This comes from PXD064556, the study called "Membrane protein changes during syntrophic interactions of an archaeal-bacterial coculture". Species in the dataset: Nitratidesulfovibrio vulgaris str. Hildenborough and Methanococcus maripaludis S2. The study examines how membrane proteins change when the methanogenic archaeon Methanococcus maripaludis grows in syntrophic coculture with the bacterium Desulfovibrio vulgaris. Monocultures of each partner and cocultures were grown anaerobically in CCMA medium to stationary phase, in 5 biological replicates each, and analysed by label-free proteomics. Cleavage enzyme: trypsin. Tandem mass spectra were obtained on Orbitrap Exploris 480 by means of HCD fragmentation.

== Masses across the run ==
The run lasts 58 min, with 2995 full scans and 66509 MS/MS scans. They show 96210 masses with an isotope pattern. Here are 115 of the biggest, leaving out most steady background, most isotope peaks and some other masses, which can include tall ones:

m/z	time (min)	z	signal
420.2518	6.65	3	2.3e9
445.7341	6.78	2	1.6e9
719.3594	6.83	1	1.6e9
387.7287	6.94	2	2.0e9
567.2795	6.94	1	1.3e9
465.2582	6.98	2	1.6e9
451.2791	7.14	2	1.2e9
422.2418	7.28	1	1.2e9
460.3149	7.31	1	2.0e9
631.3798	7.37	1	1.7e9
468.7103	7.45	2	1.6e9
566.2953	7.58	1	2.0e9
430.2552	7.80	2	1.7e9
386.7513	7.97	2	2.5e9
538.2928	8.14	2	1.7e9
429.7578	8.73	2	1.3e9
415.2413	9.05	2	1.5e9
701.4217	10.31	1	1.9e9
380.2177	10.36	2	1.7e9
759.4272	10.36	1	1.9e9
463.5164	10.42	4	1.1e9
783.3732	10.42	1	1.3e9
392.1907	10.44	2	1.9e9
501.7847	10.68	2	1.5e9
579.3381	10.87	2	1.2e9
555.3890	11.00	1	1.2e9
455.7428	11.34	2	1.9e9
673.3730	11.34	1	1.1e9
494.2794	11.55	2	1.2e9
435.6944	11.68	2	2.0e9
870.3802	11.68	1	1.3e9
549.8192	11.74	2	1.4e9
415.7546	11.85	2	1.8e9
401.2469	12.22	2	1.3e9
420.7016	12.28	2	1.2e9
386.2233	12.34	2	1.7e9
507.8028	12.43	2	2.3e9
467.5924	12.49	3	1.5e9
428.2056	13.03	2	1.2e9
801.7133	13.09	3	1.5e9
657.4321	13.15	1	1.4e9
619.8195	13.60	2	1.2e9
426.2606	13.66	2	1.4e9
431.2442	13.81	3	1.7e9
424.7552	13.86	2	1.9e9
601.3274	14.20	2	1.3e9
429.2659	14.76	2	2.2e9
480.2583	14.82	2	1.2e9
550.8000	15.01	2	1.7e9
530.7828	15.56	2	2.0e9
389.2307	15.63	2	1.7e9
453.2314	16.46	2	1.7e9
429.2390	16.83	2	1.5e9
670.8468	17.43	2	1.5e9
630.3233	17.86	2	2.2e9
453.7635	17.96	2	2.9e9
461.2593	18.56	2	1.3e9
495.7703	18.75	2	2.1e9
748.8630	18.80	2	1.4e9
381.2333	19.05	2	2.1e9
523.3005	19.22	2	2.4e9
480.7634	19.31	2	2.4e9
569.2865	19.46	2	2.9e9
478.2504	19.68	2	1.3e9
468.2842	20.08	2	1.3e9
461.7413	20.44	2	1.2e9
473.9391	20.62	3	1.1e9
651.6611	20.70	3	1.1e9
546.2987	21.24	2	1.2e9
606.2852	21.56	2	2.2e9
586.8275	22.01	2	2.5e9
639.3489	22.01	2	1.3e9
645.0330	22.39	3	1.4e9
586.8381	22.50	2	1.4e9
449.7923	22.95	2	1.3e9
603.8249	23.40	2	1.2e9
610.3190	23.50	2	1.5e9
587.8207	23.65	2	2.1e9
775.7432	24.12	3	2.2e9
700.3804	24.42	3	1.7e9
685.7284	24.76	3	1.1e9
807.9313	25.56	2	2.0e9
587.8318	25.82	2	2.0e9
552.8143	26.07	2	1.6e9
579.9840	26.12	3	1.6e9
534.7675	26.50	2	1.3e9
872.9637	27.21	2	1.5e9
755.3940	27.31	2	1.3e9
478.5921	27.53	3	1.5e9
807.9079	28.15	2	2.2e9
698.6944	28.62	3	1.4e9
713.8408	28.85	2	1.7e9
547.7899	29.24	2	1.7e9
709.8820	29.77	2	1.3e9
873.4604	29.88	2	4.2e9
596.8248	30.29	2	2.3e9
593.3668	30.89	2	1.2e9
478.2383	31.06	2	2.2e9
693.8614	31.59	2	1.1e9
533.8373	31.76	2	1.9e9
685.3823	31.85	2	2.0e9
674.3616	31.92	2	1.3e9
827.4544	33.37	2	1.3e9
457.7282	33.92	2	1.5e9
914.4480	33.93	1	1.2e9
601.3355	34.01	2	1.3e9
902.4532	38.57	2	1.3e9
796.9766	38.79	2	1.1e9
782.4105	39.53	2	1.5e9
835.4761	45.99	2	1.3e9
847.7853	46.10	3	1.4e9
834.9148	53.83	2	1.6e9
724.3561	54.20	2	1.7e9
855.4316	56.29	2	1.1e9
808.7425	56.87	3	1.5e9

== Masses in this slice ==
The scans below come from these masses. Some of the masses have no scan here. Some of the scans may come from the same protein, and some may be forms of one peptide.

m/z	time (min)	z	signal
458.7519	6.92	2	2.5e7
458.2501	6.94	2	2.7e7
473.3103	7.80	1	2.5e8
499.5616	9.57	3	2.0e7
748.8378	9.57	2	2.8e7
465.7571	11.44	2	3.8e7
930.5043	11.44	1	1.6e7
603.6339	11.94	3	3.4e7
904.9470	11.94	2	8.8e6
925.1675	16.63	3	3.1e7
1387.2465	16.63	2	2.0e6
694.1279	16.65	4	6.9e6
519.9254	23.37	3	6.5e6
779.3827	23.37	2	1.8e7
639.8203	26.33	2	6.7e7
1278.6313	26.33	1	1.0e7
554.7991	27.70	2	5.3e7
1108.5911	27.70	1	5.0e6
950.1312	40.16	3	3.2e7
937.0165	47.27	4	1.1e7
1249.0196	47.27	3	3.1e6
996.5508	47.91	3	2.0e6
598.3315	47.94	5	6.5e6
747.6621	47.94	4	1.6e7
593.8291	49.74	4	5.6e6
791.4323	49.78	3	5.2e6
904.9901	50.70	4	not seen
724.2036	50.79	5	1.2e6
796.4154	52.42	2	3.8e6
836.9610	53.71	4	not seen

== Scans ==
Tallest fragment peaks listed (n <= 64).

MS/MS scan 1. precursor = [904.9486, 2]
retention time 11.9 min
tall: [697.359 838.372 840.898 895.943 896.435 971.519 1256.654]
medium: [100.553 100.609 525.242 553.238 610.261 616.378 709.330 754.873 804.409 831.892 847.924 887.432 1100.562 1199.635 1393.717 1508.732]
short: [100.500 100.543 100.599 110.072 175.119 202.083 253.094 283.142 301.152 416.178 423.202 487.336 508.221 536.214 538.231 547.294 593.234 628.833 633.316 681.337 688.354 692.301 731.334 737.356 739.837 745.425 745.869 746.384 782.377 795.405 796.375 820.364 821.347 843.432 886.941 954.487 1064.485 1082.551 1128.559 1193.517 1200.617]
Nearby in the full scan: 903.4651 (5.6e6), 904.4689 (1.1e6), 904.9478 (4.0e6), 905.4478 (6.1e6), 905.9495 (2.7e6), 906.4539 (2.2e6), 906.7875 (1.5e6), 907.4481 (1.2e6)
Interpreted peaks: 487.336 = y4, 616.378 = y5, 745.425 = y6, 971.519 = y8, 1100.562 = y9, 1199.635 = y10, 1256.654 = y11, 628.833 = y11^2+, 1393.717 = y12, 697.359 = y12^2+, 1508.732 = y13, 754.873 = y13^2+, 804.409 = y14^2+, 847.924 = y15^2+, 202.083 = b2, 301.152 = b3, 416.178 = b4, 553.238 = b5, 610.261 = b6, 709.330 = b7, 838.372 = b8, 1193.517 = b11, 739.837 = b13^2+, 796.375 = b14^2+, 831.892 = b15^2+, 954.487 = y8-NH3, 1082.551 = y9-H2O, 688.354 = y12-H2O^2+, 745.869 = y13-H2O^2+, 795.405 = y14-H2O^2+, 283.142 = b3-H2O, 536.214 = b5-NH3, 593.234 = b6-NH3, 692.301 = b7-NH3, 820.364 = b8-H2O, 821.347 = b8-NH3, 525.242 = a5, 681.337 = a7, 895.943 = p-H2O^2+, 896.435 = p-NH3^2+, 253.094 = int DH, 423.202 = int HGVE, 110.072 = imm H
Candidates, best first:
#1 NSVDHGVEPEEERIAK - confident, 99%

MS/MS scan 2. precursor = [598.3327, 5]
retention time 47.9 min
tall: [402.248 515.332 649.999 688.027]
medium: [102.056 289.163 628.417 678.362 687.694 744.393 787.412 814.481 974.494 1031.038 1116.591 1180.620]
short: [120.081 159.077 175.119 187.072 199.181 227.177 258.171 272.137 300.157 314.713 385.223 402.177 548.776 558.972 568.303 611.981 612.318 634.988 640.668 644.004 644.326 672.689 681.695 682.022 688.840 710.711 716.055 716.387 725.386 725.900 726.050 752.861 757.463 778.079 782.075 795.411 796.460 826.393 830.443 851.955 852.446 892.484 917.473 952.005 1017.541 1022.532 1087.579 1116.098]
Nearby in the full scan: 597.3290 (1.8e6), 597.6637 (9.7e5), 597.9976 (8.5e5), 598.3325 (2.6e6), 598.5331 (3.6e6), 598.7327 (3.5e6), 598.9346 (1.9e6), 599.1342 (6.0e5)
Interpreted peaks: 175.119 = y1, 289.163 = y2, 402.248 = y3, 515.332 = y4, 258.171 = y4^2+, 628.417 = y5, 314.713 = y5^2+, 757.463 = y6, 814.481 = y7, 159.077 = b2, 830.443 = b8, 548.776 = b10^2+, 795.411 = b14^2+, 851.955 = b15^2+, 568.303 = b15^3+, 917.473 = b16^2+, 611.981 = b16^3+, 974.494 = b17^2+, 649.999 = b17^3+, 1031.038 = b18^2+, 687.694 = b18^3+, 1087.579 = b19^2+, 725.386 = b19^3+, 1116.098 = b20^2+, 744.393 = b20^3+, 1180.620 = b21^2+, 787.412 = b21^3+, 272.137 = y2-NH3, 385.223 = y3-NH3, 1022.532 = b18-NH3^2+, 187.072 = int GE, 199.181 = int LI-CO, 227.177 = int LI, 300.157 = int IGE, 102.056 = imm E, 612.318 = b16^3+ iso1, 688.027 = b18^3+ iso1, 1116.591 = b20^2+ iso1
Candidates, best first:
#1 ASSTIRVDHEKLDHLMNLIGELIINR - confident, 99%

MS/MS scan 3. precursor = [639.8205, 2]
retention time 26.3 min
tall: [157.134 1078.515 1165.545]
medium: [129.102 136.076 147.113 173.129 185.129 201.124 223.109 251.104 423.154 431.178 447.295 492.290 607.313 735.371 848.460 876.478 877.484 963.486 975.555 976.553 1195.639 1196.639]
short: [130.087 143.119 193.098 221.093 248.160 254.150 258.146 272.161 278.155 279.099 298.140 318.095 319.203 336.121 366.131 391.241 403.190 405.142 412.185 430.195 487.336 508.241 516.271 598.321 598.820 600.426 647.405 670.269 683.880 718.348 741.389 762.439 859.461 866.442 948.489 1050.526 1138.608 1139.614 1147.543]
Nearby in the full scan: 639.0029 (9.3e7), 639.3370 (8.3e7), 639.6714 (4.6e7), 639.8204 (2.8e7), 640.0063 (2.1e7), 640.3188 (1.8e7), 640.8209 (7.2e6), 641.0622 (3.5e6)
Interpreted peaks: 147.113 = y1, 278.155 = y2, 391.241 = y3, 492.290 = y4, 607.313 = y5, 735.371 = y6, 848.460 = y7, 963.486 = y8, 1078.515 = y9, 1165.545 = y10, 201.124 = b2, 431.178 = b4, 129.102 = y1-H2O, 130.087 = y1-NH3, 718.348 = y6-NH3, 1147.543 = y10-H2O, 298.140 = b3-H2O, 173.129 = a2, 318.095 = int SDD
Candidates, best first:
#1 ISDDLQDTIMK - confident, 99%
Likely co-fragmented peptide: AISYDGIGYVNDTVKATK (3+, m/z 639.00): 185.129 = b2, 248.160 = y2, 272.161 = b3, 447.295 = y4, 762.439 = y7, 876.478 = y8, 975.555 = y9, 1138.608 = y10, 1195.639 = y11

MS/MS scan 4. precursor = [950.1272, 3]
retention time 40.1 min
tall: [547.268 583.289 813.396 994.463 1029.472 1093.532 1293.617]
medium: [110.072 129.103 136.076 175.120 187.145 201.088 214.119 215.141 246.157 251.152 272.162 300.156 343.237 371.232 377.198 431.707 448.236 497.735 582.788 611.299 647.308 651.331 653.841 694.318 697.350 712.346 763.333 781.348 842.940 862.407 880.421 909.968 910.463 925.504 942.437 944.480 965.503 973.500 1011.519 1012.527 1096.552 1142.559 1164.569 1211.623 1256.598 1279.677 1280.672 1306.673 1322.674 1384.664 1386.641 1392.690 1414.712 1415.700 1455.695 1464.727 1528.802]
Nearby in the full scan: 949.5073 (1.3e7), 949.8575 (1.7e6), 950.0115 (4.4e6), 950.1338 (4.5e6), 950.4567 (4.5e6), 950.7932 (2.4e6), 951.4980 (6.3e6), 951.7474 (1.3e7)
Interpreted peaks: 175.120 = y1, 246.157 = y2, 377.198 = y3, 448.236 = y4, 611.299 = y5, 712.346 = y6, 813.396 = y7, 942.437 = y8, 1029.472 = y9, 1142.559 = y10, 1256.598 = y11, 1384.664 = y12, 1455.695 = y13, 251.152 = b2, 694.318 = b7, 781.348 = b8, 880.421 = b9, 994.463 = b10, 497.735 = b10^2+, 1093.532 = b11, 547.268 = b11^2+, 1164.569 = b12, 582.788 = b12^2+, 1293.617 = b13, 647.308 = b13^2+, 1392.690 = b14, 763.333 = b8-H2O, 862.407 = b9-H2O, 431.707 = b9-H2O^2+, 201.088 = int AE, 214.119 = int VN, 300.156 = int VAE, 110.072 = imm H, 136.076 = imm Y, 583.289 = b12^2+ iso1
Candidates, best first:
#1 HLEEGGASVNVAEVAQNLSETTYAMAR with an M+1 precursor - confident, 99%

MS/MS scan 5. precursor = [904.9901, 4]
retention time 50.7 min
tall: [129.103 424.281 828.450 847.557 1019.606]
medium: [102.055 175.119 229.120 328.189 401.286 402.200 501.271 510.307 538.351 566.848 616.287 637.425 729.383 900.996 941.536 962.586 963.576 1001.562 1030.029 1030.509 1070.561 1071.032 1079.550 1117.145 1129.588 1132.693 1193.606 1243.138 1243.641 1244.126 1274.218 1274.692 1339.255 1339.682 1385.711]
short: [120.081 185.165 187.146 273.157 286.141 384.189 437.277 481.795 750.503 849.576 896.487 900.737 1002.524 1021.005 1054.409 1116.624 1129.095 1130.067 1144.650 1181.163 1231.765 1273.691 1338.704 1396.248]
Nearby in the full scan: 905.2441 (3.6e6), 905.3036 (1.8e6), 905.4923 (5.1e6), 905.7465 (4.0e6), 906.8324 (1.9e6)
Interpreted peaks: 175.119 = y1, 401.286 = y3, 538.351 = y4, 637.425 = y5, 750.503 = y6, 847.557 = y7, 424.281 = y7^2+, 962.586 = y8, 481.795 = y8^2+, 1019.606 = y9, 510.307 = y9^2+, 1132.693 = y10, 566.848 = y10^2+, 1231.765 = y11, 1181.163 = y21^2+, 1338.704 = y24^2+, 273.157 = b3, 402.200 = b4, 501.271 = b5, 729.383 = b7, 828.450 = b8, 941.536 = b9, 1079.550 = b20^2+, 1129.095 = b21^2+, 1193.606 = b22^2+, 1243.138 = b23^2+, 1385.711 = b26^2+, 384.189 = b4-H2O, 1021.005 = b19-H2O^2+, 1071.032 = b20-NH3^2+, 900.737 = p-NH3^4+, 229.120 = int EV, 286.141 = int IGD, 328.189 = int VDL, 102.055 = imm E, 1129.588 = b21^2+ iso1, 1243.641 = b23^2+ iso1
Candidates, best first:
#1 SGKEVDLVLEGEETELDKSVVEVIGDPLVHLIR - confident, 99%

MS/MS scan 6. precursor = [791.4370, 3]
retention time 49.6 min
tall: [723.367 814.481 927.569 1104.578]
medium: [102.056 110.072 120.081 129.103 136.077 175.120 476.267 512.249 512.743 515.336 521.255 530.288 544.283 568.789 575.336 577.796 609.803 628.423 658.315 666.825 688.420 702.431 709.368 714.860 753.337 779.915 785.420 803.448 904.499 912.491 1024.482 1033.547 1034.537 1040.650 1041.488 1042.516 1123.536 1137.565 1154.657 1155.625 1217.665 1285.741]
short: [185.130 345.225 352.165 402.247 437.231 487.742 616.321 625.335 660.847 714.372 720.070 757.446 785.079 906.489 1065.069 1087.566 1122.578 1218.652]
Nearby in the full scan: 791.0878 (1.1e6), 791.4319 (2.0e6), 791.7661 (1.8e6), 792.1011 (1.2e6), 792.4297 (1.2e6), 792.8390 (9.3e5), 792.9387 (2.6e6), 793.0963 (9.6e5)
Relative to scan 2, this peptide measures about 615.34 Da lighter. The peaks in common include scan 2's y1, y3, y4, y5 and y7. Shifted by that mass, divided by the ion's charge: that scan's b14^2+ to 487.742 (b8^2+ here), b15^2+ to 544.283 (b9^2+ here), b16^2+ to 609.803 (b10^2+ here), b17^2+ to 666.825 (b11^2+ here), b18^2+ to 723.367 (b12^2+ here).
Interpreted peaks: 175.120 = y1, 402.247 = y3, 515.336 = y4, 628.423 = y5, 814.481 = y7, 927.569 = y8, 1040.650 = y9, 1285.741 = y11, 720.070 = y18^3+, 352.165 = b3, 487.742 = b8^2+, 1087.566 = b9, 544.283 = b9^2+, 609.803 = b10^2+, 666.825 = b11^2+, 723.367 = b12^2+, 779.915 = b13^2+, 658.315 = b11-NH3^2+, 714.372 = b12-H2O^2+, 714.860 = b12-NH3^2+, 785.420 = p-H2O^3+, 102.056 = imm E, 110.072 = imm H
Candidates, best first:
#1 VDHEKLDHLMNLIGELIINR - confident, 99%
Likely co-fragmented peptide: QNAVDRLDEILAETDIVMVAR (3+, m/z 791.09): 345.225 = y3, 476.267 = y4, 575.336 = y5, 688.420 = y6, 803.448 = y7, 904.499 = y8, 1033.547 = y9, 1104.578 = y10, 1217.665 = y11

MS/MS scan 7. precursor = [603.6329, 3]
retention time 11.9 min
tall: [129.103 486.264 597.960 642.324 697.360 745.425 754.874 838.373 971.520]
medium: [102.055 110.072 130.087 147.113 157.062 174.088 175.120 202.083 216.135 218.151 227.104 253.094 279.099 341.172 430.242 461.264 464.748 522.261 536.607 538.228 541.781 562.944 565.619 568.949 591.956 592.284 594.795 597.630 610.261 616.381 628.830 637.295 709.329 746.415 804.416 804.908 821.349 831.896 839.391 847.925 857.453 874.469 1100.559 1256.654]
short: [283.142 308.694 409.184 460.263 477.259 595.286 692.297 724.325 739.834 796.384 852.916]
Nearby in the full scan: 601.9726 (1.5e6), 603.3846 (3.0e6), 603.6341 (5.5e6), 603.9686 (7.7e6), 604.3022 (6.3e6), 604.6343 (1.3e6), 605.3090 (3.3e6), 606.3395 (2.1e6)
Same neutral mass as scan 1, at another charge and at about the same time. The peaks in common include scan 1's y8, y9, y11, y11^2+, y12^2+, y13^2+, y14^2+ and y15^2+.
Interpreted peaks: 147.113 = y1, 218.151 = y2, 616.381 = y5, 308.694 = y5^2+, 745.425 = y6, 874.469 = y7, 971.520 = y8, 486.264 = y8^2+, 1100.559 = y9, 1256.654 = y11, 628.830 = y11^2+, 697.360 = y12^2+, 754.874 = y13^2+, 804.416 = y14^2+, 536.607 = y14^3+, 847.925 = y15^2+, 565.619 = y15^3+, 202.083 = b2, 610.261 = b6, 709.329 = b7, 838.373 = b8, 739.834 = b13^2+, 831.896 = b15^2+, 129.103 = y1-H2O, 130.087 = y1-NH3, 477.259 = y8-H2O^2+, 541.781 = y9-H2O^2+, 283.142 = b3-H2O, 692.297 = b7-NH3, 821.349 = b8-NH3, 174.088 = a2, 597.630 = p-H2O^3+, 597.960 = p-NH3^3+, 227.104 = int EP, 253.094 = int DH, 409.184 = int VDHG, 102.055 = imm E, 110.072 = imm H
Candidates, best first:
#1 NSVDHGVEPEEERIAK - confident, 99%

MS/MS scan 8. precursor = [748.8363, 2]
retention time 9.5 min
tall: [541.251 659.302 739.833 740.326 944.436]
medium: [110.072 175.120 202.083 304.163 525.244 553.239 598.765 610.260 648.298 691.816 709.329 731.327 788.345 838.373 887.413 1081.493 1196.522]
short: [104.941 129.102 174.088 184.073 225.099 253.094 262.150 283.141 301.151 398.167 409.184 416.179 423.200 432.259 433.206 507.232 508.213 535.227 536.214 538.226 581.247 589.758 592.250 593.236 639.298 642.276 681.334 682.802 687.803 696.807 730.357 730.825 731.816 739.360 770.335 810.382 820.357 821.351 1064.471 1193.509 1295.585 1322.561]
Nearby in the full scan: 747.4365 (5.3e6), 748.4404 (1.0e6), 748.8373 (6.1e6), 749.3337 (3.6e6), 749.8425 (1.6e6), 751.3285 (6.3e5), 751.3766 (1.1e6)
Against scan 7, this peptide measures about 312.22 Da lighter. Shared peaks include scan 7's b2, b6, b7 and b8. Shifted by that mass: that scan's y5 to 304.163 (y2 here), y6 to 433.206 (y3 here), y8 to 659.302 (y5 here), y9 to 788.345 (y6 here), y11 to 944.436 (y8 here).
Interpreted peaks: 175.120 = y1, 304.163 = y2, 433.206 = y3, 659.302 = y5, 788.345 = y6, 887.413 = y7, 944.436 = y8, 1081.493 = y9, 541.251 = y9^2+, 1196.522 = y10, 598.765 = y10^2+, 1295.585 = y11, 648.298 = y11^2+, 691.816 = y12^2+, 202.083 = b2, 301.151 = b3, 416.179 = b4, 553.239 = b5, 610.260 = b6, 709.329 = b7, 838.373 = b8, 1064.471 = b10, 1193.509 = b11, 1322.561 = b12, 642.276 = y5-NH3, 770.335 = y6-H2O, 589.758 = y10-H2O^2+, 639.298 = y11-H2O^2+, 184.073 = b2-H2O, 283.141 = b3-H2O, 398.167 = b4-H2O, 535.227 = b5-H2O, 536.214 = b5-NH3, 592.250 = b6-H2O, 593.236 = b6-NH3, 820.357 = b8-H2O, 821.351 = b8-NH3, 174.088 = a2, 525.244 = a5, 681.334 = a7, 810.382 = a8, 739.833 = p-H2O^2+, 740.326 = p-NH3^2+, 225.099 = int DH-CO, 253.094 = int DH, 409.184 = int VDHG, 423.200 = int HGVE, 110.072 = imm H
Candidates, best first:
#1 NSVDHGVEPEEER - confident, 99%

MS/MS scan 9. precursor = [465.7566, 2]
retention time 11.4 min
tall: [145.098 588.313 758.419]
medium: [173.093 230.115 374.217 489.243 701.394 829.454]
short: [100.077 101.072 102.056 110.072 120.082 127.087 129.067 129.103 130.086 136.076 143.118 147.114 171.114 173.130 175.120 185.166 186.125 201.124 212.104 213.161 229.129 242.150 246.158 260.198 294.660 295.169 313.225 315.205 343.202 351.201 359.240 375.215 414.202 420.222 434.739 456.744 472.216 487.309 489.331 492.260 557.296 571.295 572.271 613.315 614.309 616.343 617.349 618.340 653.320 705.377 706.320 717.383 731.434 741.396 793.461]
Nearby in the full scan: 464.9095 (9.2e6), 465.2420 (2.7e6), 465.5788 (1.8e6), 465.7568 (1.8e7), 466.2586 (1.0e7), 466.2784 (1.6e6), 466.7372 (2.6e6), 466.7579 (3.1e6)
Interpreted peaks: 175.120 = y1, 246.158 = y2, 374.217 = y3, 489.243 = y4, 588.313 = y5, 294.660 = y5^2+, 701.394 = y6, 351.201 = y6^2+, 758.419 = y7, 829.454 = y8, 173.093 = b2, 230.115 = b3, 343.202 = b4, 557.296 = b6, 229.129 = y2-NH3, 472.216 = y4-NH3, 741.396 = y7-NH3, 212.104 = b3-H2O, 145.098 = a2, 315.205 = a4, 129.067 = int AG, 143.118 = int GL-CO, 171.114 = int GL, 185.166 = int LV-CO, 213.161 = int LV, 242.150 = int AGL, 414.202 = int VDQA, 101.072 = imm Q
Candidates, best first:
#1 TAGLVDQAR - confident, 99%

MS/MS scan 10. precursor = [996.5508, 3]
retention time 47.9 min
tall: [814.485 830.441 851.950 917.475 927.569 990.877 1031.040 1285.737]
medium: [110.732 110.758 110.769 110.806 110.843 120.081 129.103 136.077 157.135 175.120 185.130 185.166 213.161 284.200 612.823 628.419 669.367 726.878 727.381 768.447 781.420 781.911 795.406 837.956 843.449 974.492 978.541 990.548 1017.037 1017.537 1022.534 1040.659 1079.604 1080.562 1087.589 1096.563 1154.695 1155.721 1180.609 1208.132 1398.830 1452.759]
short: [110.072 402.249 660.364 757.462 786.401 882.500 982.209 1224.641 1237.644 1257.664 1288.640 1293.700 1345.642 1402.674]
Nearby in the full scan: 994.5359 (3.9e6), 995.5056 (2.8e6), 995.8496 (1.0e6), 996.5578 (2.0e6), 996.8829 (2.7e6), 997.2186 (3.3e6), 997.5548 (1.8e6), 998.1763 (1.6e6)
The same neutral mass as scan 2, at another charge and at about the same time. The peaks in common include scan 2's b18^2+, b19^2+, b21^2+, y1, y3, y5, y6 and y7.
Interpreted peaks: 175.120 = y1, 402.249 = y3, 628.419 = y5, 757.462 = y6, 814.485 = y7, 927.569 = y8, 1040.659 = y9, 1154.695 = y10, 1285.737 = y11, 1398.830 = y12, 768.447 = y13^2+, 882.500 = y15^2+, 1079.604 = y18^2+, 830.441 = b8, 1096.563 = b10, 1224.641 = b11, 612.823 = b11^2+, 669.367 = b12^2+, 1452.759 = b13, 726.878 = b13^2+, 795.406 = b14^2+, 851.950 = b15^2+, 917.475 = b16^2+, 974.492 = b17^2+, 1031.040 = b18^2+, 1087.589 = b19^2+, 1180.609 = b21^2+, 1293.700 = b23^2+, 660.364 = b12-H2O^2+, 786.401 = b14-H2O^2+, 843.449 = b15-NH3^2+, 1022.534 = b18-NH3^2+, 990.548 = p-H2O^3+, 990.877 = p-NH3^3+, 284.200 = int LIG, 110.072 = imm H, 727.381 = b13^2+ iso1
Candidates, best first:
#1 ASSTIRVDHEKLDHLMNLIGELIINR - confident, 99%

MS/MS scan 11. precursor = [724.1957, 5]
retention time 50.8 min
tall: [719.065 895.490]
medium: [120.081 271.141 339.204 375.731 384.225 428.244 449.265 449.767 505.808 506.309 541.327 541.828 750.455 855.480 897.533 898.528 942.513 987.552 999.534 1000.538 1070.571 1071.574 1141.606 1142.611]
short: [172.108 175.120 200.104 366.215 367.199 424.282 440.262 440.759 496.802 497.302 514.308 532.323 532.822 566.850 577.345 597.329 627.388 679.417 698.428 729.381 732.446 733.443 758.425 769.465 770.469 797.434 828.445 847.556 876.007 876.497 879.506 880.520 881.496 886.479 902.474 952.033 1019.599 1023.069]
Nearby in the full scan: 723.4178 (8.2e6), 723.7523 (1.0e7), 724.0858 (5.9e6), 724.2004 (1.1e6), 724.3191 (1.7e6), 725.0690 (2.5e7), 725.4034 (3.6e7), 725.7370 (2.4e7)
Same neutral mass as scan 5, in a different charge state and at about the same time. Shared peaks include scan 5's b7, b8, y1, y7, y7^2+, y9 and y10^2+.
Interpreted peaks: 175.120 = y1, 847.556 = y7, 424.282 = y7^2+, 1019.599 = y9, 566.850 = y10^2+, 729.381 = b7, 828.445 = b8, 1070.571 = b10, 1071.574 = b10 iso1
Candidates, best first:
#1 SGKEVDLVLEGEETELDKSVVEVIGDPLVHLIR - possible, 60%

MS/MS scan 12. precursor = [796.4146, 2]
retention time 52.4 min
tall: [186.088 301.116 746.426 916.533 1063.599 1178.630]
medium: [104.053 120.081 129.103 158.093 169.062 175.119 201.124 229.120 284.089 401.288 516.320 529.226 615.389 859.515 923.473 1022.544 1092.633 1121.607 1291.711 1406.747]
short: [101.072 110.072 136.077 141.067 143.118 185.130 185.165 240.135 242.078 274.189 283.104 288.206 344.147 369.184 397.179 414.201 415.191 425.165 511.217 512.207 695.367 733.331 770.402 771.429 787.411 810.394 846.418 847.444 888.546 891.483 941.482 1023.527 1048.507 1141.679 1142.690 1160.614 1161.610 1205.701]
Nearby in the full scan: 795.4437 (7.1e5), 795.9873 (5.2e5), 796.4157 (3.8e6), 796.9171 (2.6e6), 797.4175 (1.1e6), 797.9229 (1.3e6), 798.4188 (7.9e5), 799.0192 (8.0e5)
Interpreted peaks: 175.119 = y1, 288.206 = y2, 401.288 = y3, 516.320 = y4, 615.389 = y5, 746.426 = y6, 859.515 = y7, 916.533 = y8, 1063.599 = y9, 1178.630 = y10, 1291.711 = y11, 1406.747 = y12, 186.088 = b2, 301.116 = b3, 414.201 = b4, 529.226 = b5, 1160.614 = y10-H2O, 1161.610 = y10-NH3, 695.367 = y12-NH3^2+, 169.062 = b2-NH3, 283.104 = b3-H2O, 284.089 = b3-NH3, 397.179 = b4-NH3, 511.217 = b5-H2O, 512.207 = b5-NH3, 158.093 = a2, 787.411 = p-H2O^2+, 201.124 = int DL-CO, 229.120 = int DL, 344.147 = int DLD, 104.053 = imm M, 120.081 = imm F
Candidates, best first:
#1 NADLDFGLMVDLLR - confident, 99%

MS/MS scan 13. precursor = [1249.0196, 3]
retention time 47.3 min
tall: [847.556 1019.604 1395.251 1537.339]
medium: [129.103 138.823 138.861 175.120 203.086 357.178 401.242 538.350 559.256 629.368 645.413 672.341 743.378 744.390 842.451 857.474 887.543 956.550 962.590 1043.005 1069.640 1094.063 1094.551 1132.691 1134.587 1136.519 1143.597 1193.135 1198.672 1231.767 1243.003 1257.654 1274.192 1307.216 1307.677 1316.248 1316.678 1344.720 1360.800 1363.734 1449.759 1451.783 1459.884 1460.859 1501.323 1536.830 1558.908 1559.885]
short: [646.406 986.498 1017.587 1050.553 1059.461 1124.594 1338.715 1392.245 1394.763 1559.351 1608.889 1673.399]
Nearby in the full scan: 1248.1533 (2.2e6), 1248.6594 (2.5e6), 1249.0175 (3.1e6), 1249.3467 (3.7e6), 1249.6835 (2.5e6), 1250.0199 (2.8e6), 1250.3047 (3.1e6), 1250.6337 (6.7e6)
Compared with scan 5, the neutral mass is about 128.11 Da heavier. The peaks in common include that scan's y1, y4, y7, y8, y9, y10, y11 and y24^2+. Moved by the same mass, divided by the ion's charge: that scan's b5 to 629.368 (b6 here), b7 to 857.474 (b8 here), b8 to 956.550 (b9 here), b9 to 1069.640 (b10 here), b20^2+ to 1143.597 (b21^2+ here).
Interpreted peaks: 175.120 = y1, 538.350 = y4, 847.556 = y7, 962.590 = y8, 1019.604 = y9, 1132.691 = y10, 1231.767 = y11, 1360.800 = y12, 1459.884 = y13, 887.543 = y16^2+, 1274.192 = y23^2+, 1338.715 = y24^2+, 1395.251 = y25^2+, 1501.323 = y27^2+, 629.368 = b6, 744.390 = b7, 857.474 = b8, 956.550 = b9, 1069.640 = b10, 1198.672 = b11, 986.498 = b18^2+, 1050.553 = b19^2+, 1094.063 = b20^2+, 1143.597 = b21^2+, 1193.135 = b22^2+, 1257.654 = b23^2+, 1363.734 = b25^2+, 1392.245 = b26^2+, 1449.759 = b27^2+, 1134.587 = b21-H2O^2+, 1243.003 = p-H2O^3+
Candidates, best first:
#1 KSGKEVDLVLEGEETELDKSVVEVIGDPLVHLIR - confident, 99%
Likely co-fragmented peptide: AMLQDIAVLTGGQVVSEDMGIKLENISVADLGTAKR (3+, m/z 1248.34): 203.086 = b2, 559.256 = b5, 645.413 = y6, 672.341 = b6, 743.378 = b7, 842.451 = b8

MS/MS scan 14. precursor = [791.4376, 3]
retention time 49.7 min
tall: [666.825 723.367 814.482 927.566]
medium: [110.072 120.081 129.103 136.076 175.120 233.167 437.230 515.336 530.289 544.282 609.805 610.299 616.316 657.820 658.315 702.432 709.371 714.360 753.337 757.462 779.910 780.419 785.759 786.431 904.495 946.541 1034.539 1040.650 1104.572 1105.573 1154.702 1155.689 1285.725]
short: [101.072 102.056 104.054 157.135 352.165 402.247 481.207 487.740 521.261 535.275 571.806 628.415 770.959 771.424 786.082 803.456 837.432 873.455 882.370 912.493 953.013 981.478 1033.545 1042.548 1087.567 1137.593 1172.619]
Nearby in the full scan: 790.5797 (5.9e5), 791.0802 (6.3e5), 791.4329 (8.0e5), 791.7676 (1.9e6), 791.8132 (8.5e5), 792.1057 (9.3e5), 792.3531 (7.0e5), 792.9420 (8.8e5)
Same precursor as scan 6 and at about the same time. Recurring here: that scan's y1, y3, y4, y5, y7, y8, y9 and y11.
Interpreted peaks: 175.120 = y1, 402.247 = y3, 515.336 = y4, 628.415 = y5, 757.462 = y6, 814.482 = y7, 927.566 = y8, 1040.650 = y9, 1154.702 = y10, 1285.725 = y11, 946.541 = y16^2+, 352.165 = b3, 481.207 = b4, 487.740 = b8^2+, 1087.567 = b9, 544.282 = b9^2+, 609.805 = b10^2+, 666.825 = b11^2+, 723.367 = b12^2+, 779.910 = b13^2+, 535.275 = b9-H2O^2+, 657.820 = b11-H2O^2+, 658.315 = b11-NH3^2+, 714.360 = b12-H2O^2+, 785.759 = p-NH3^3+, 102.056 = imm E, 104.054 = imm M, 110.072 = imm H
Candidates, best first:
#1 VDHEKLDHLMNLIGELIINR - confident, 99%

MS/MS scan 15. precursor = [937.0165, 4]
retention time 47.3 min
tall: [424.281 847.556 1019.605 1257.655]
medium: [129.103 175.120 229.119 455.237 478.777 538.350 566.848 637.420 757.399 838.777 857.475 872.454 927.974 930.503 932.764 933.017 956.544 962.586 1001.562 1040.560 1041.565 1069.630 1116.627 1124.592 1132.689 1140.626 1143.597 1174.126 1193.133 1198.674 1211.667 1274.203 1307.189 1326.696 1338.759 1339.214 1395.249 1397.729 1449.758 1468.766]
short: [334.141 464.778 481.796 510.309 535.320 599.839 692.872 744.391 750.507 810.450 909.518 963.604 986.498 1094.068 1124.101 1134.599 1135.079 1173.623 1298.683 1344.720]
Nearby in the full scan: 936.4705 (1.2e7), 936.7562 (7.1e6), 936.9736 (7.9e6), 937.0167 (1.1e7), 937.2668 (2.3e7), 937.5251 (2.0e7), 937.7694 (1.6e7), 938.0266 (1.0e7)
Same neutral mass as scan 13, at another charge and at about the same time. Recurring here: scan 13's y1, y4, y7, y8, y9, y10, y23^2+ and y25^2+.
Interpreted peaks: 175.120 = y1, 538.350 = y4, 637.420 = y5, 750.507 = y6, 847.556 = y7, 424.281 = y7^2+, 962.586 = y8, 481.796 = y8^2+, 1019.605 = y9, 510.309 = y9^2+, 1132.689 = y10, 566.848 = y10^2+, 1116.627 = y20^2+, 1274.203 = y23^2+, 1395.249 = y25^2+, 930.503 = y25^3+, 744.391 = b7, 857.475 = b8, 956.544 = b9, 478.777 = b9^2+, 1069.630 = b10, 535.320 = b10^2+, 1198.674 = b11, 599.839 = b11^2+, 692.872 = b13^2+, 757.399 = b14^2+, 986.498 = b18^2+, 1094.068 = b20^2+, 1143.597 = b21^2+, 1193.133 = b22^2+, 1257.655 = b23^2+, 838.777 = b23^3+, 1307.189 = b24^2+, 1449.758 = b27^2+, 1134.599 = b21-H2O^2+, 1135.079 = b21-NH3^2+, 1298.683 = b24-NH3^2+, 932.764 = p-NH3^4+, 229.119 = int EV, 933.017 = p-NH3^4+ iso1
Candidates, best first:
#1 KSGKEVDLVLEGEETELDKSVVEVIGDPLVHLIR - confident, 99%
Likely co-fragmented peptide: EGFAAADAVMVELLGGGKH (2+, m/z 936.47): 334.141 = b3, 455.237 = y5, 810.450 = y8, 909.518 = y9, 1040.560 = y10

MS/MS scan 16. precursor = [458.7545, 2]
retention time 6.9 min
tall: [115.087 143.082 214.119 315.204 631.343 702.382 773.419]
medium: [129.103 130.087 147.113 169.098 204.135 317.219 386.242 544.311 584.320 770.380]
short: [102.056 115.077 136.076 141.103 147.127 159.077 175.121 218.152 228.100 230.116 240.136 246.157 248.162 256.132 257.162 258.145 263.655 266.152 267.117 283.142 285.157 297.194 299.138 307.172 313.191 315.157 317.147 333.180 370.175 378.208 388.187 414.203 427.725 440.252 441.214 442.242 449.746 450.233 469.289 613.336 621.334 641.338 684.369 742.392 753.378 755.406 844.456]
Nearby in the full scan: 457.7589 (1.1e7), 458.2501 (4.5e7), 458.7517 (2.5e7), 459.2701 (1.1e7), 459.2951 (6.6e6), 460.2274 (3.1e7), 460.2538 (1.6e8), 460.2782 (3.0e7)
Interpreted peaks: 147.113 = y1, 218.152 = y2, 315.204 = y3, 386.242 = y4, 544.311 = y6, 631.343 = y7, 702.382 = y8, 773.419 = y9, 844.456 = y10, 143.082 = b2, 214.119 = b3, 285.157 = b4, 129.103 = y1-H2O, 130.087 = y1-NH3, 297.194 = y3-H2O, 440.252 = y5-NH3, 263.655 = y6-H2O^2+, 613.336 = y7-H2O, 307.172 = y7-H2O^2+, 684.369 = y8-H2O, 755.406 = y9-H2O, 378.208 = y9-H2O^2+, 441.214 = b6-H2O, 115.087 = a2, 257.162 = a4, 141.103 = int AP-CO, 159.077 = int AS, 169.098 = int AP, 230.116 = int AAS, 240.136 = int AAP, 317.147 = int AASS
Candidates, best first:
#1 AAAASSAAPAK with an M+1 precursor - confident, 99%

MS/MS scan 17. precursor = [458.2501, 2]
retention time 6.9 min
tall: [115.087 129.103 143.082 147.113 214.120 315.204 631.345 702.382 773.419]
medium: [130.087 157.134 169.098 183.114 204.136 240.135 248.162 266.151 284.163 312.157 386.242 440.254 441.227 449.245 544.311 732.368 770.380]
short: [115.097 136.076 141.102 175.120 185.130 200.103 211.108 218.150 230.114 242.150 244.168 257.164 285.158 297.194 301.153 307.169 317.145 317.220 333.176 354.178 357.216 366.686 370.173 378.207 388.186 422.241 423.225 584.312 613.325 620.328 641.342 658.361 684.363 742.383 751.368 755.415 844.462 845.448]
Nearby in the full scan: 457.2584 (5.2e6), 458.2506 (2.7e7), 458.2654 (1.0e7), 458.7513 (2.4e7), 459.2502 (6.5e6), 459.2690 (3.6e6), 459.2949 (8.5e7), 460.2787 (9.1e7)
Interpreted peaks: 147.113 = y1, 218.150 = y2, 315.204 = y3, 386.242 = y4, 544.311 = y6, 631.345 = y7, 702.382 = y8, 773.419 = y9, 844.462 = y10, 143.082 = b2, 214.120 = b3, 285.158 = b4, 129.103 = y1-H2O, 130.087 = y1-NH3, 297.194 = y3-H2O, 440.254 = y5-NH3, 307.169 = y7-H2O^2+, 755.415 = y9-H2O, 378.207 = y9-H2O^2+, 354.178 = b5-H2O, 115.087 = a2, 257.164 = a4, 449.245 = p-H2O^2+, 141.102 = int AP-CO, 169.098 = int AP, 230.114 = int AAS, 240.135 = int AAP, 301.153 = int AAAS, 317.145 = int AASS
Candidates, best first:
#1 AAAASSAAPAK - confident, 99%

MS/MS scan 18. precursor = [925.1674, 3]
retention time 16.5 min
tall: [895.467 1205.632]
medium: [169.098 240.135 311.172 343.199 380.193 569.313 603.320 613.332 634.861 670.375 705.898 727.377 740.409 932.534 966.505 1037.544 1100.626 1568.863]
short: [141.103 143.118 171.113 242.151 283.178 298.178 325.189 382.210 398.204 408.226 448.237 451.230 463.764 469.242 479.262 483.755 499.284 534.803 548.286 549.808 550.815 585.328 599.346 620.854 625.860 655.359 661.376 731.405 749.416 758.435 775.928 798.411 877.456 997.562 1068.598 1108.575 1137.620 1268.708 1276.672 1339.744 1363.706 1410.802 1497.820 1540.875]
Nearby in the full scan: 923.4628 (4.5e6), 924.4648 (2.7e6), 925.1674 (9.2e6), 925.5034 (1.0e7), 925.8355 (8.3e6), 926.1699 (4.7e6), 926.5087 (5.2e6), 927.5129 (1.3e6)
Interpreted peaks: 613.332 = y7, 727.377 = y9, 798.411 = y10, 895.467 = y11, 448.237 = y11^2+, 966.505 = y12, 483.755 = y12^2+, 1037.544 = y13, 1108.575 = y14, 1205.632 = y15, 603.320 = y15^2+, 1276.672 = y16, 1363.706 = y17, 171.113 = b2, 242.151 = b3, 343.199 = b4, 932.534 = b10, 1100.626 = b12, 550.815 = b12^2+, 599.346 = b13^2+, 1268.708 = b14, 634.861 = b14^2+, 1339.744 = b15, 670.375 = b15^2+, 1410.802 = b16, 705.898 = b16^2+, 1497.820 = b17, 749.416 = b17^2+, 1568.863 = b18, 877.456 = y11-H2O, 325.189 = b4-H2O, 625.860 = b14-H2O^2+, 661.376 = b15-H2O^2+, 740.409 = b17-H2O^2+, 775.928 = b18-H2O^2+, 143.118 = a2, 1540.875 = a18, 141.103 = int PA-CO, 169.098 = int PA, 240.135 = int PAA, 311.172 = int AAPA, 380.193 = int PAGGP, 398.204 = int PAAAS, 408.226 = int PAAPA, 469.242 = int PAAASA, 479.262 = int PAPAAA
Candidates, best first:
#1 AVATPPRPAAPAPAAASAPAAAPAGGPPAGGSK - confident, 99%

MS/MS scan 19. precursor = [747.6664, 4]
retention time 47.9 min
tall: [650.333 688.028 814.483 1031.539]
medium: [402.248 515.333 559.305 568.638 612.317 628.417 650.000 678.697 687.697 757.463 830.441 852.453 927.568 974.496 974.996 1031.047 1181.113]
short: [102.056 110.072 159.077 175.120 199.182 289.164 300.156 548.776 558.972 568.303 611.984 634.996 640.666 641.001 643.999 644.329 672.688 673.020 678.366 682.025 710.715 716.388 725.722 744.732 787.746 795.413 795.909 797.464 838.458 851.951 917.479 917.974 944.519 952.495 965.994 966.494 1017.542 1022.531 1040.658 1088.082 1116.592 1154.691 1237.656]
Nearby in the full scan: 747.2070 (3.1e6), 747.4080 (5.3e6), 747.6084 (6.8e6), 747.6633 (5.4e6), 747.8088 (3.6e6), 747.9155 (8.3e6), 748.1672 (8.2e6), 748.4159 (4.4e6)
Same neutral mass as scan 10, at another charge and at about the same time. Shared peaks include scan 10's y1, y3, y5, y6, y7, y8, y9 and y10.
Interpreted peaks: 175.120 = y1, 289.164 = y2, 402.248 = y3, 515.333 = y4, 628.417 = y5, 757.463 = y6, 814.483 = y7, 927.568 = y8, 1040.658 = y9, 1154.691 = y10, 159.077 = b2, 830.441 = b8, 548.776 = b10^2+, 795.413 = b14^2+, 851.951 = b15^2+, 568.303 = b15^3+, 917.479 = b16^2+, 611.984 = b16^3+, 974.496 = b17^2+, 650.000 = b17^3+, 1031.047 = b18^2+, 687.697 = b18^3+, 1022.531 = b18-NH3^2+, 300.156 = int IGE, 102.056 = imm E, 110.072 = imm H, 568.638 = b15^3+ iso1, 612.317 = b16^3+ iso1, 795.909 = b14^2+ iso1, 852.453 = b15^2+ iso1, 917.974 = b16^2+ iso1
Candidates, best first:
#1 ASSTIRVDHEKLDHLMNLIGELIINR - confident, 99%

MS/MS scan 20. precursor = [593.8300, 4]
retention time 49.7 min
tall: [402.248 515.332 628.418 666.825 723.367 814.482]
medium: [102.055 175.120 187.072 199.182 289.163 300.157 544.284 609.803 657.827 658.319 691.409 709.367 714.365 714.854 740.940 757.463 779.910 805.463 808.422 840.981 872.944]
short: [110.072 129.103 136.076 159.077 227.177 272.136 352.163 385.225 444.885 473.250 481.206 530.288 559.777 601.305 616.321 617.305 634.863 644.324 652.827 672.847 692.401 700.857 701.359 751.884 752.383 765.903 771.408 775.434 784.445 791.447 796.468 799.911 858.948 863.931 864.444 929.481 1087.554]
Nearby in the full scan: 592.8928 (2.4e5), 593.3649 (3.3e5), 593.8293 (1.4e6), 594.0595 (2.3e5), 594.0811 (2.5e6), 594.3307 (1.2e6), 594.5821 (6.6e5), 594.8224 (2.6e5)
Same neutral mass as scan 14, in a different charge state and at about the same time. Recurring here: scan 14's b12^2+, b13^2+, y1, y3, y4, y5, y6 and y7.
Interpreted peaks: 175.120 = y1, 289.163 = y2, 402.248 = y3, 515.332 = y4, 628.418 = y5, 757.463 = y6, 814.482 = y7, 352.163 = b3, 481.206 = b4, 1087.554 = b9, 544.284 = b9^2+, 609.803 = b10^2+, 666.825 = b11^2+, 444.885 = b11^3+, 723.367 = b12^2+, 779.910 = b13^2+, 808.422 = b14^2+, 872.944 = b15^2+, 929.481 = b16^2+, 272.136 = y2-NH3, 385.225 = y3-NH3, 796.468 = y7-H2O, 634.863 = y11-NH3^2+, 714.365 = b12-H2O^2+, 714.854 = b12-NH3^2+, 799.911 = b14-NH3^2+, 863.931 = b15-H2O^2+, 159.077 = int GE-CO, 187.072 = int GE, 199.182 = int LI-CO, 227.177 = int LI, 300.157 = int IGE, 102.055 = imm E, 110.072 = imm H
Candidates, best first:
#1 VDHEKLDHLMNLIGELIINR - confident, 99%

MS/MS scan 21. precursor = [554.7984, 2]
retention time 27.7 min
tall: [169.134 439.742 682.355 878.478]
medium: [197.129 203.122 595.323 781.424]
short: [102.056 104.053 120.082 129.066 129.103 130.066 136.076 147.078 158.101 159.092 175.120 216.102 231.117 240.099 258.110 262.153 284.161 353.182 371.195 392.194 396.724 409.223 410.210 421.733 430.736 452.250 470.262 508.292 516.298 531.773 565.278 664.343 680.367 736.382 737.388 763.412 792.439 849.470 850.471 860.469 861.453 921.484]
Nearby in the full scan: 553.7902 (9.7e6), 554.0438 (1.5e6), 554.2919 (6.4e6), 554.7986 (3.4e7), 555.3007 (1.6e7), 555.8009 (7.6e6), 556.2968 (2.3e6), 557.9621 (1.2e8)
Interpreted peaks: 175.120 = y1, 262.153 = y2, 409.223 = y3, 508.292 = y4, 595.323 = y5, 682.355 = y6, 781.424 = y7, 878.478 = y8, 439.742 = y8^2+, 231.117 = b2, 392.194 = y3-NH3, 664.343 = y6-H2O, 763.412 = y7-H2O, 860.469 = y8-H2O, 861.453 = y8-NH3, 430.736 = y8-H2O^2+, 203.122 = a2, 169.134 = int VP-CO, 197.129 = int VP, 284.161 = int PVS, 371.195 = int PVSS, 470.262 = int PVSSV, 104.053 = imm M, 120.082 = imm F
Candidates, best first:
#1 MVPVSSVFSR - confident, 99%

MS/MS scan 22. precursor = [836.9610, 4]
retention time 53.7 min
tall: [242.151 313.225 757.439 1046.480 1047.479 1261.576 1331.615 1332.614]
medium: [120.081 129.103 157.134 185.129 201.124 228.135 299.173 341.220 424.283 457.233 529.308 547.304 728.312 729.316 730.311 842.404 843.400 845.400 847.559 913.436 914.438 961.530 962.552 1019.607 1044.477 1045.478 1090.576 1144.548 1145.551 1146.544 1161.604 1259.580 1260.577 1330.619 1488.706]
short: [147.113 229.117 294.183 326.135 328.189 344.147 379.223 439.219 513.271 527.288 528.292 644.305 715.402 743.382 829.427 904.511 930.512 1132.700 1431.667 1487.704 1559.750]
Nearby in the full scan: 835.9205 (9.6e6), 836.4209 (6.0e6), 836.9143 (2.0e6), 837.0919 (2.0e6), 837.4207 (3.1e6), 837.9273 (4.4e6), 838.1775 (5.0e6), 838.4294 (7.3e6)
Compared with scan 5, the neutral mass is about 272.12 Da lighter. The peaks in common include that scan's y7, y7^2+, y9 and y10.
Interpreted peaks: 847.559 = y7, 424.283 = y7^2+, 1019.607 = y9, 1132.700 = y10, 930.512 = y25^3+, 229.117 = b2, 344.147 = b3, 457.233 = b4, 326.135 = b3-H2O, 439.219 = b4-H2O, 201.124 = a2
Candidates, best first:
#1 EVDLVLEGEETELDKSVVEVIGDPLVHLIR - possible, 60%
Likely co-fragmented peptide: MELNGVVIEDTFAEGFPIWVSR (3+, m/z 837.09): 547.304 = y4, 743.382 = b7, 757.439 = y6, 904.511 = y7, 961.530 = y8, 1090.576 = y9

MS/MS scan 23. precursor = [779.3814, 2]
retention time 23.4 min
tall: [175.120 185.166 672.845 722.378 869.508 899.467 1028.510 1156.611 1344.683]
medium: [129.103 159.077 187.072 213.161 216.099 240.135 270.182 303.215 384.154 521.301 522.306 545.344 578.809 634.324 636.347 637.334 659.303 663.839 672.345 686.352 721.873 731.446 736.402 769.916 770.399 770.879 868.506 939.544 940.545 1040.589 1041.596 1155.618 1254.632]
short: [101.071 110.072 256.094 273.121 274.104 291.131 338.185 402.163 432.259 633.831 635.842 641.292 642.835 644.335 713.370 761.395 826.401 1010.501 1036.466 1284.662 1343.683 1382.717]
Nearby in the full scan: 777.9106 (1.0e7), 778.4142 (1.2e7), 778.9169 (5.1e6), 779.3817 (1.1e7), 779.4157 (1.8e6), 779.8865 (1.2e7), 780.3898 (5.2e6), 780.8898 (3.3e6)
Interpreted peaks: 175.120 = y1, 338.185 = y2, 522.306 = y4, 637.334 = y5, 736.402 = y6, 899.467 = y7, 1028.510 = y8, 1156.611 = y9, 578.809 = y9^2+, 1284.662 = y10, 642.835 = y10^2+, 686.352 = y11^2+, 721.873 = y12^2+, 187.072 = b2, 274.104 = b3, 402.163 = b4, 659.303 = b6, 1036.466 = b9, 1010.501 = y8-H2O, 633.831 = y10-H2O^2+, 634.324 = y10-NH3^2+, 256.094 = b3-H2O, 384.154 = b4-H2O, 641.292 = b6-H2O, 159.077 = a2, 770.879 = p-NH3^2+, 216.099 = int SQ, 101.071 = imm Q
Candidates, best first:
#1 DASQKEYVDALYR - confident, 99%

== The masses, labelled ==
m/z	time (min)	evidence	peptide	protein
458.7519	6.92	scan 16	AAAASSAAPAK with an M+1 precursor	cheA-3
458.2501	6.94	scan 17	AAAASSAAPAK	cheA-3
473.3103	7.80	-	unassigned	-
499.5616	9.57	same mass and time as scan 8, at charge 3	NSVDHGVEPEEER	cheA-3
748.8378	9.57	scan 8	NSVDHGVEPEEER	cheA-3
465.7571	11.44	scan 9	TAGLVDQAR	cheA-3
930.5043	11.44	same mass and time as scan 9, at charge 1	TAGLVDQAR	cheA-3
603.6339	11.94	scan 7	NSVDHGVEPEEERIAK	cheA-3
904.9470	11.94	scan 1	NSVDHGVEPEEERIAK	cheA-3
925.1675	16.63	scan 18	AVATPPRPAAPAPAAASAPAAAPAGGPPAGGSK	cheA-3
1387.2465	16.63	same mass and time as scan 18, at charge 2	AVATPPRPAAPAPAAASAPAAAPAGGPPAGGSK	cheA-3
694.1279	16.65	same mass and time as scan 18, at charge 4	AVATPPRPAAPAPAAASAPAAAPAGGPPAGGSK	cheA-3
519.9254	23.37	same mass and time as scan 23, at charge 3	DASQKEYVDALYR	cheA-3
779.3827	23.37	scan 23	DASQKEYVDALYR	cheA-3
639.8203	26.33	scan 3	ISDDLQDTIMK	cheA-3
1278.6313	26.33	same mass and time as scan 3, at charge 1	ISDDLQDTIMK	cheA-3
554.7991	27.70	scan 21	MVPVSSVFSR	cheA-3
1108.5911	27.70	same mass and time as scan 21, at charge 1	MVPVSSVFSR	cheA-3
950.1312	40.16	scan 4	HLEEGGASVNVAEVAQNLSETTYAMAR with an M+1 precursor	cheA-3
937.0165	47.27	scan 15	KSGKEVDLVLEGEETELDKSVVEVIGDPLVHLIR	cheA-3
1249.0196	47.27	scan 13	KSGKEVDLVLEGEETELDKSVVEVIGDPLVHLIR	cheA-3
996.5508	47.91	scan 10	ASSTIRVDHEKLDHLMNLIGELIINR	cheA-3
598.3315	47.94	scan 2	ASSTIRVDHEKLDHLMNLIGELIINR	cheA-3
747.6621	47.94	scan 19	ASSTIRVDHEKLDHLMNLIGELIINR	cheA-3
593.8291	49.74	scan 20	VDHEKLDHLMNLIGELIINR	cheA-3
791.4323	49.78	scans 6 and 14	VDHEKLDHLMNLIGELIINR	cheA-3
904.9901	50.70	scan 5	SGKEVDLVLEGEETELDKSVVEVIGDPLVHLIR	cheA-3
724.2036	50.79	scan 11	SGKEVDLVLEGEETELDKSVVEVIGDPLVHLIR (uncertain)	cheA-3, if the peptide is right
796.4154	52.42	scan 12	NADLDFGLMVDLLR	cheA-3
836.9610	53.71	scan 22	EVDLVLEGEETELDKSVVEVIGDPLVHLIR (uncertain)	cheA-3, if the peptide is right

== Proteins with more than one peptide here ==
- Scans 1, 2, 3, 4, 5, 6, 7, 8, 9, 10, 12, 13, 14, 15, 16, 17, 18, 19, 20, 21 and 23: 14 peptides of Chemotaxis protein CheA (cheA-3, Q72AC5, Nitratidesulfovibrio vulgaris). These scans cover residues 459-471, 495-517, 647-716, 725-762, 765-774 and 785-834 of its 1089 residues. Scans 11 and 22 may belong here too.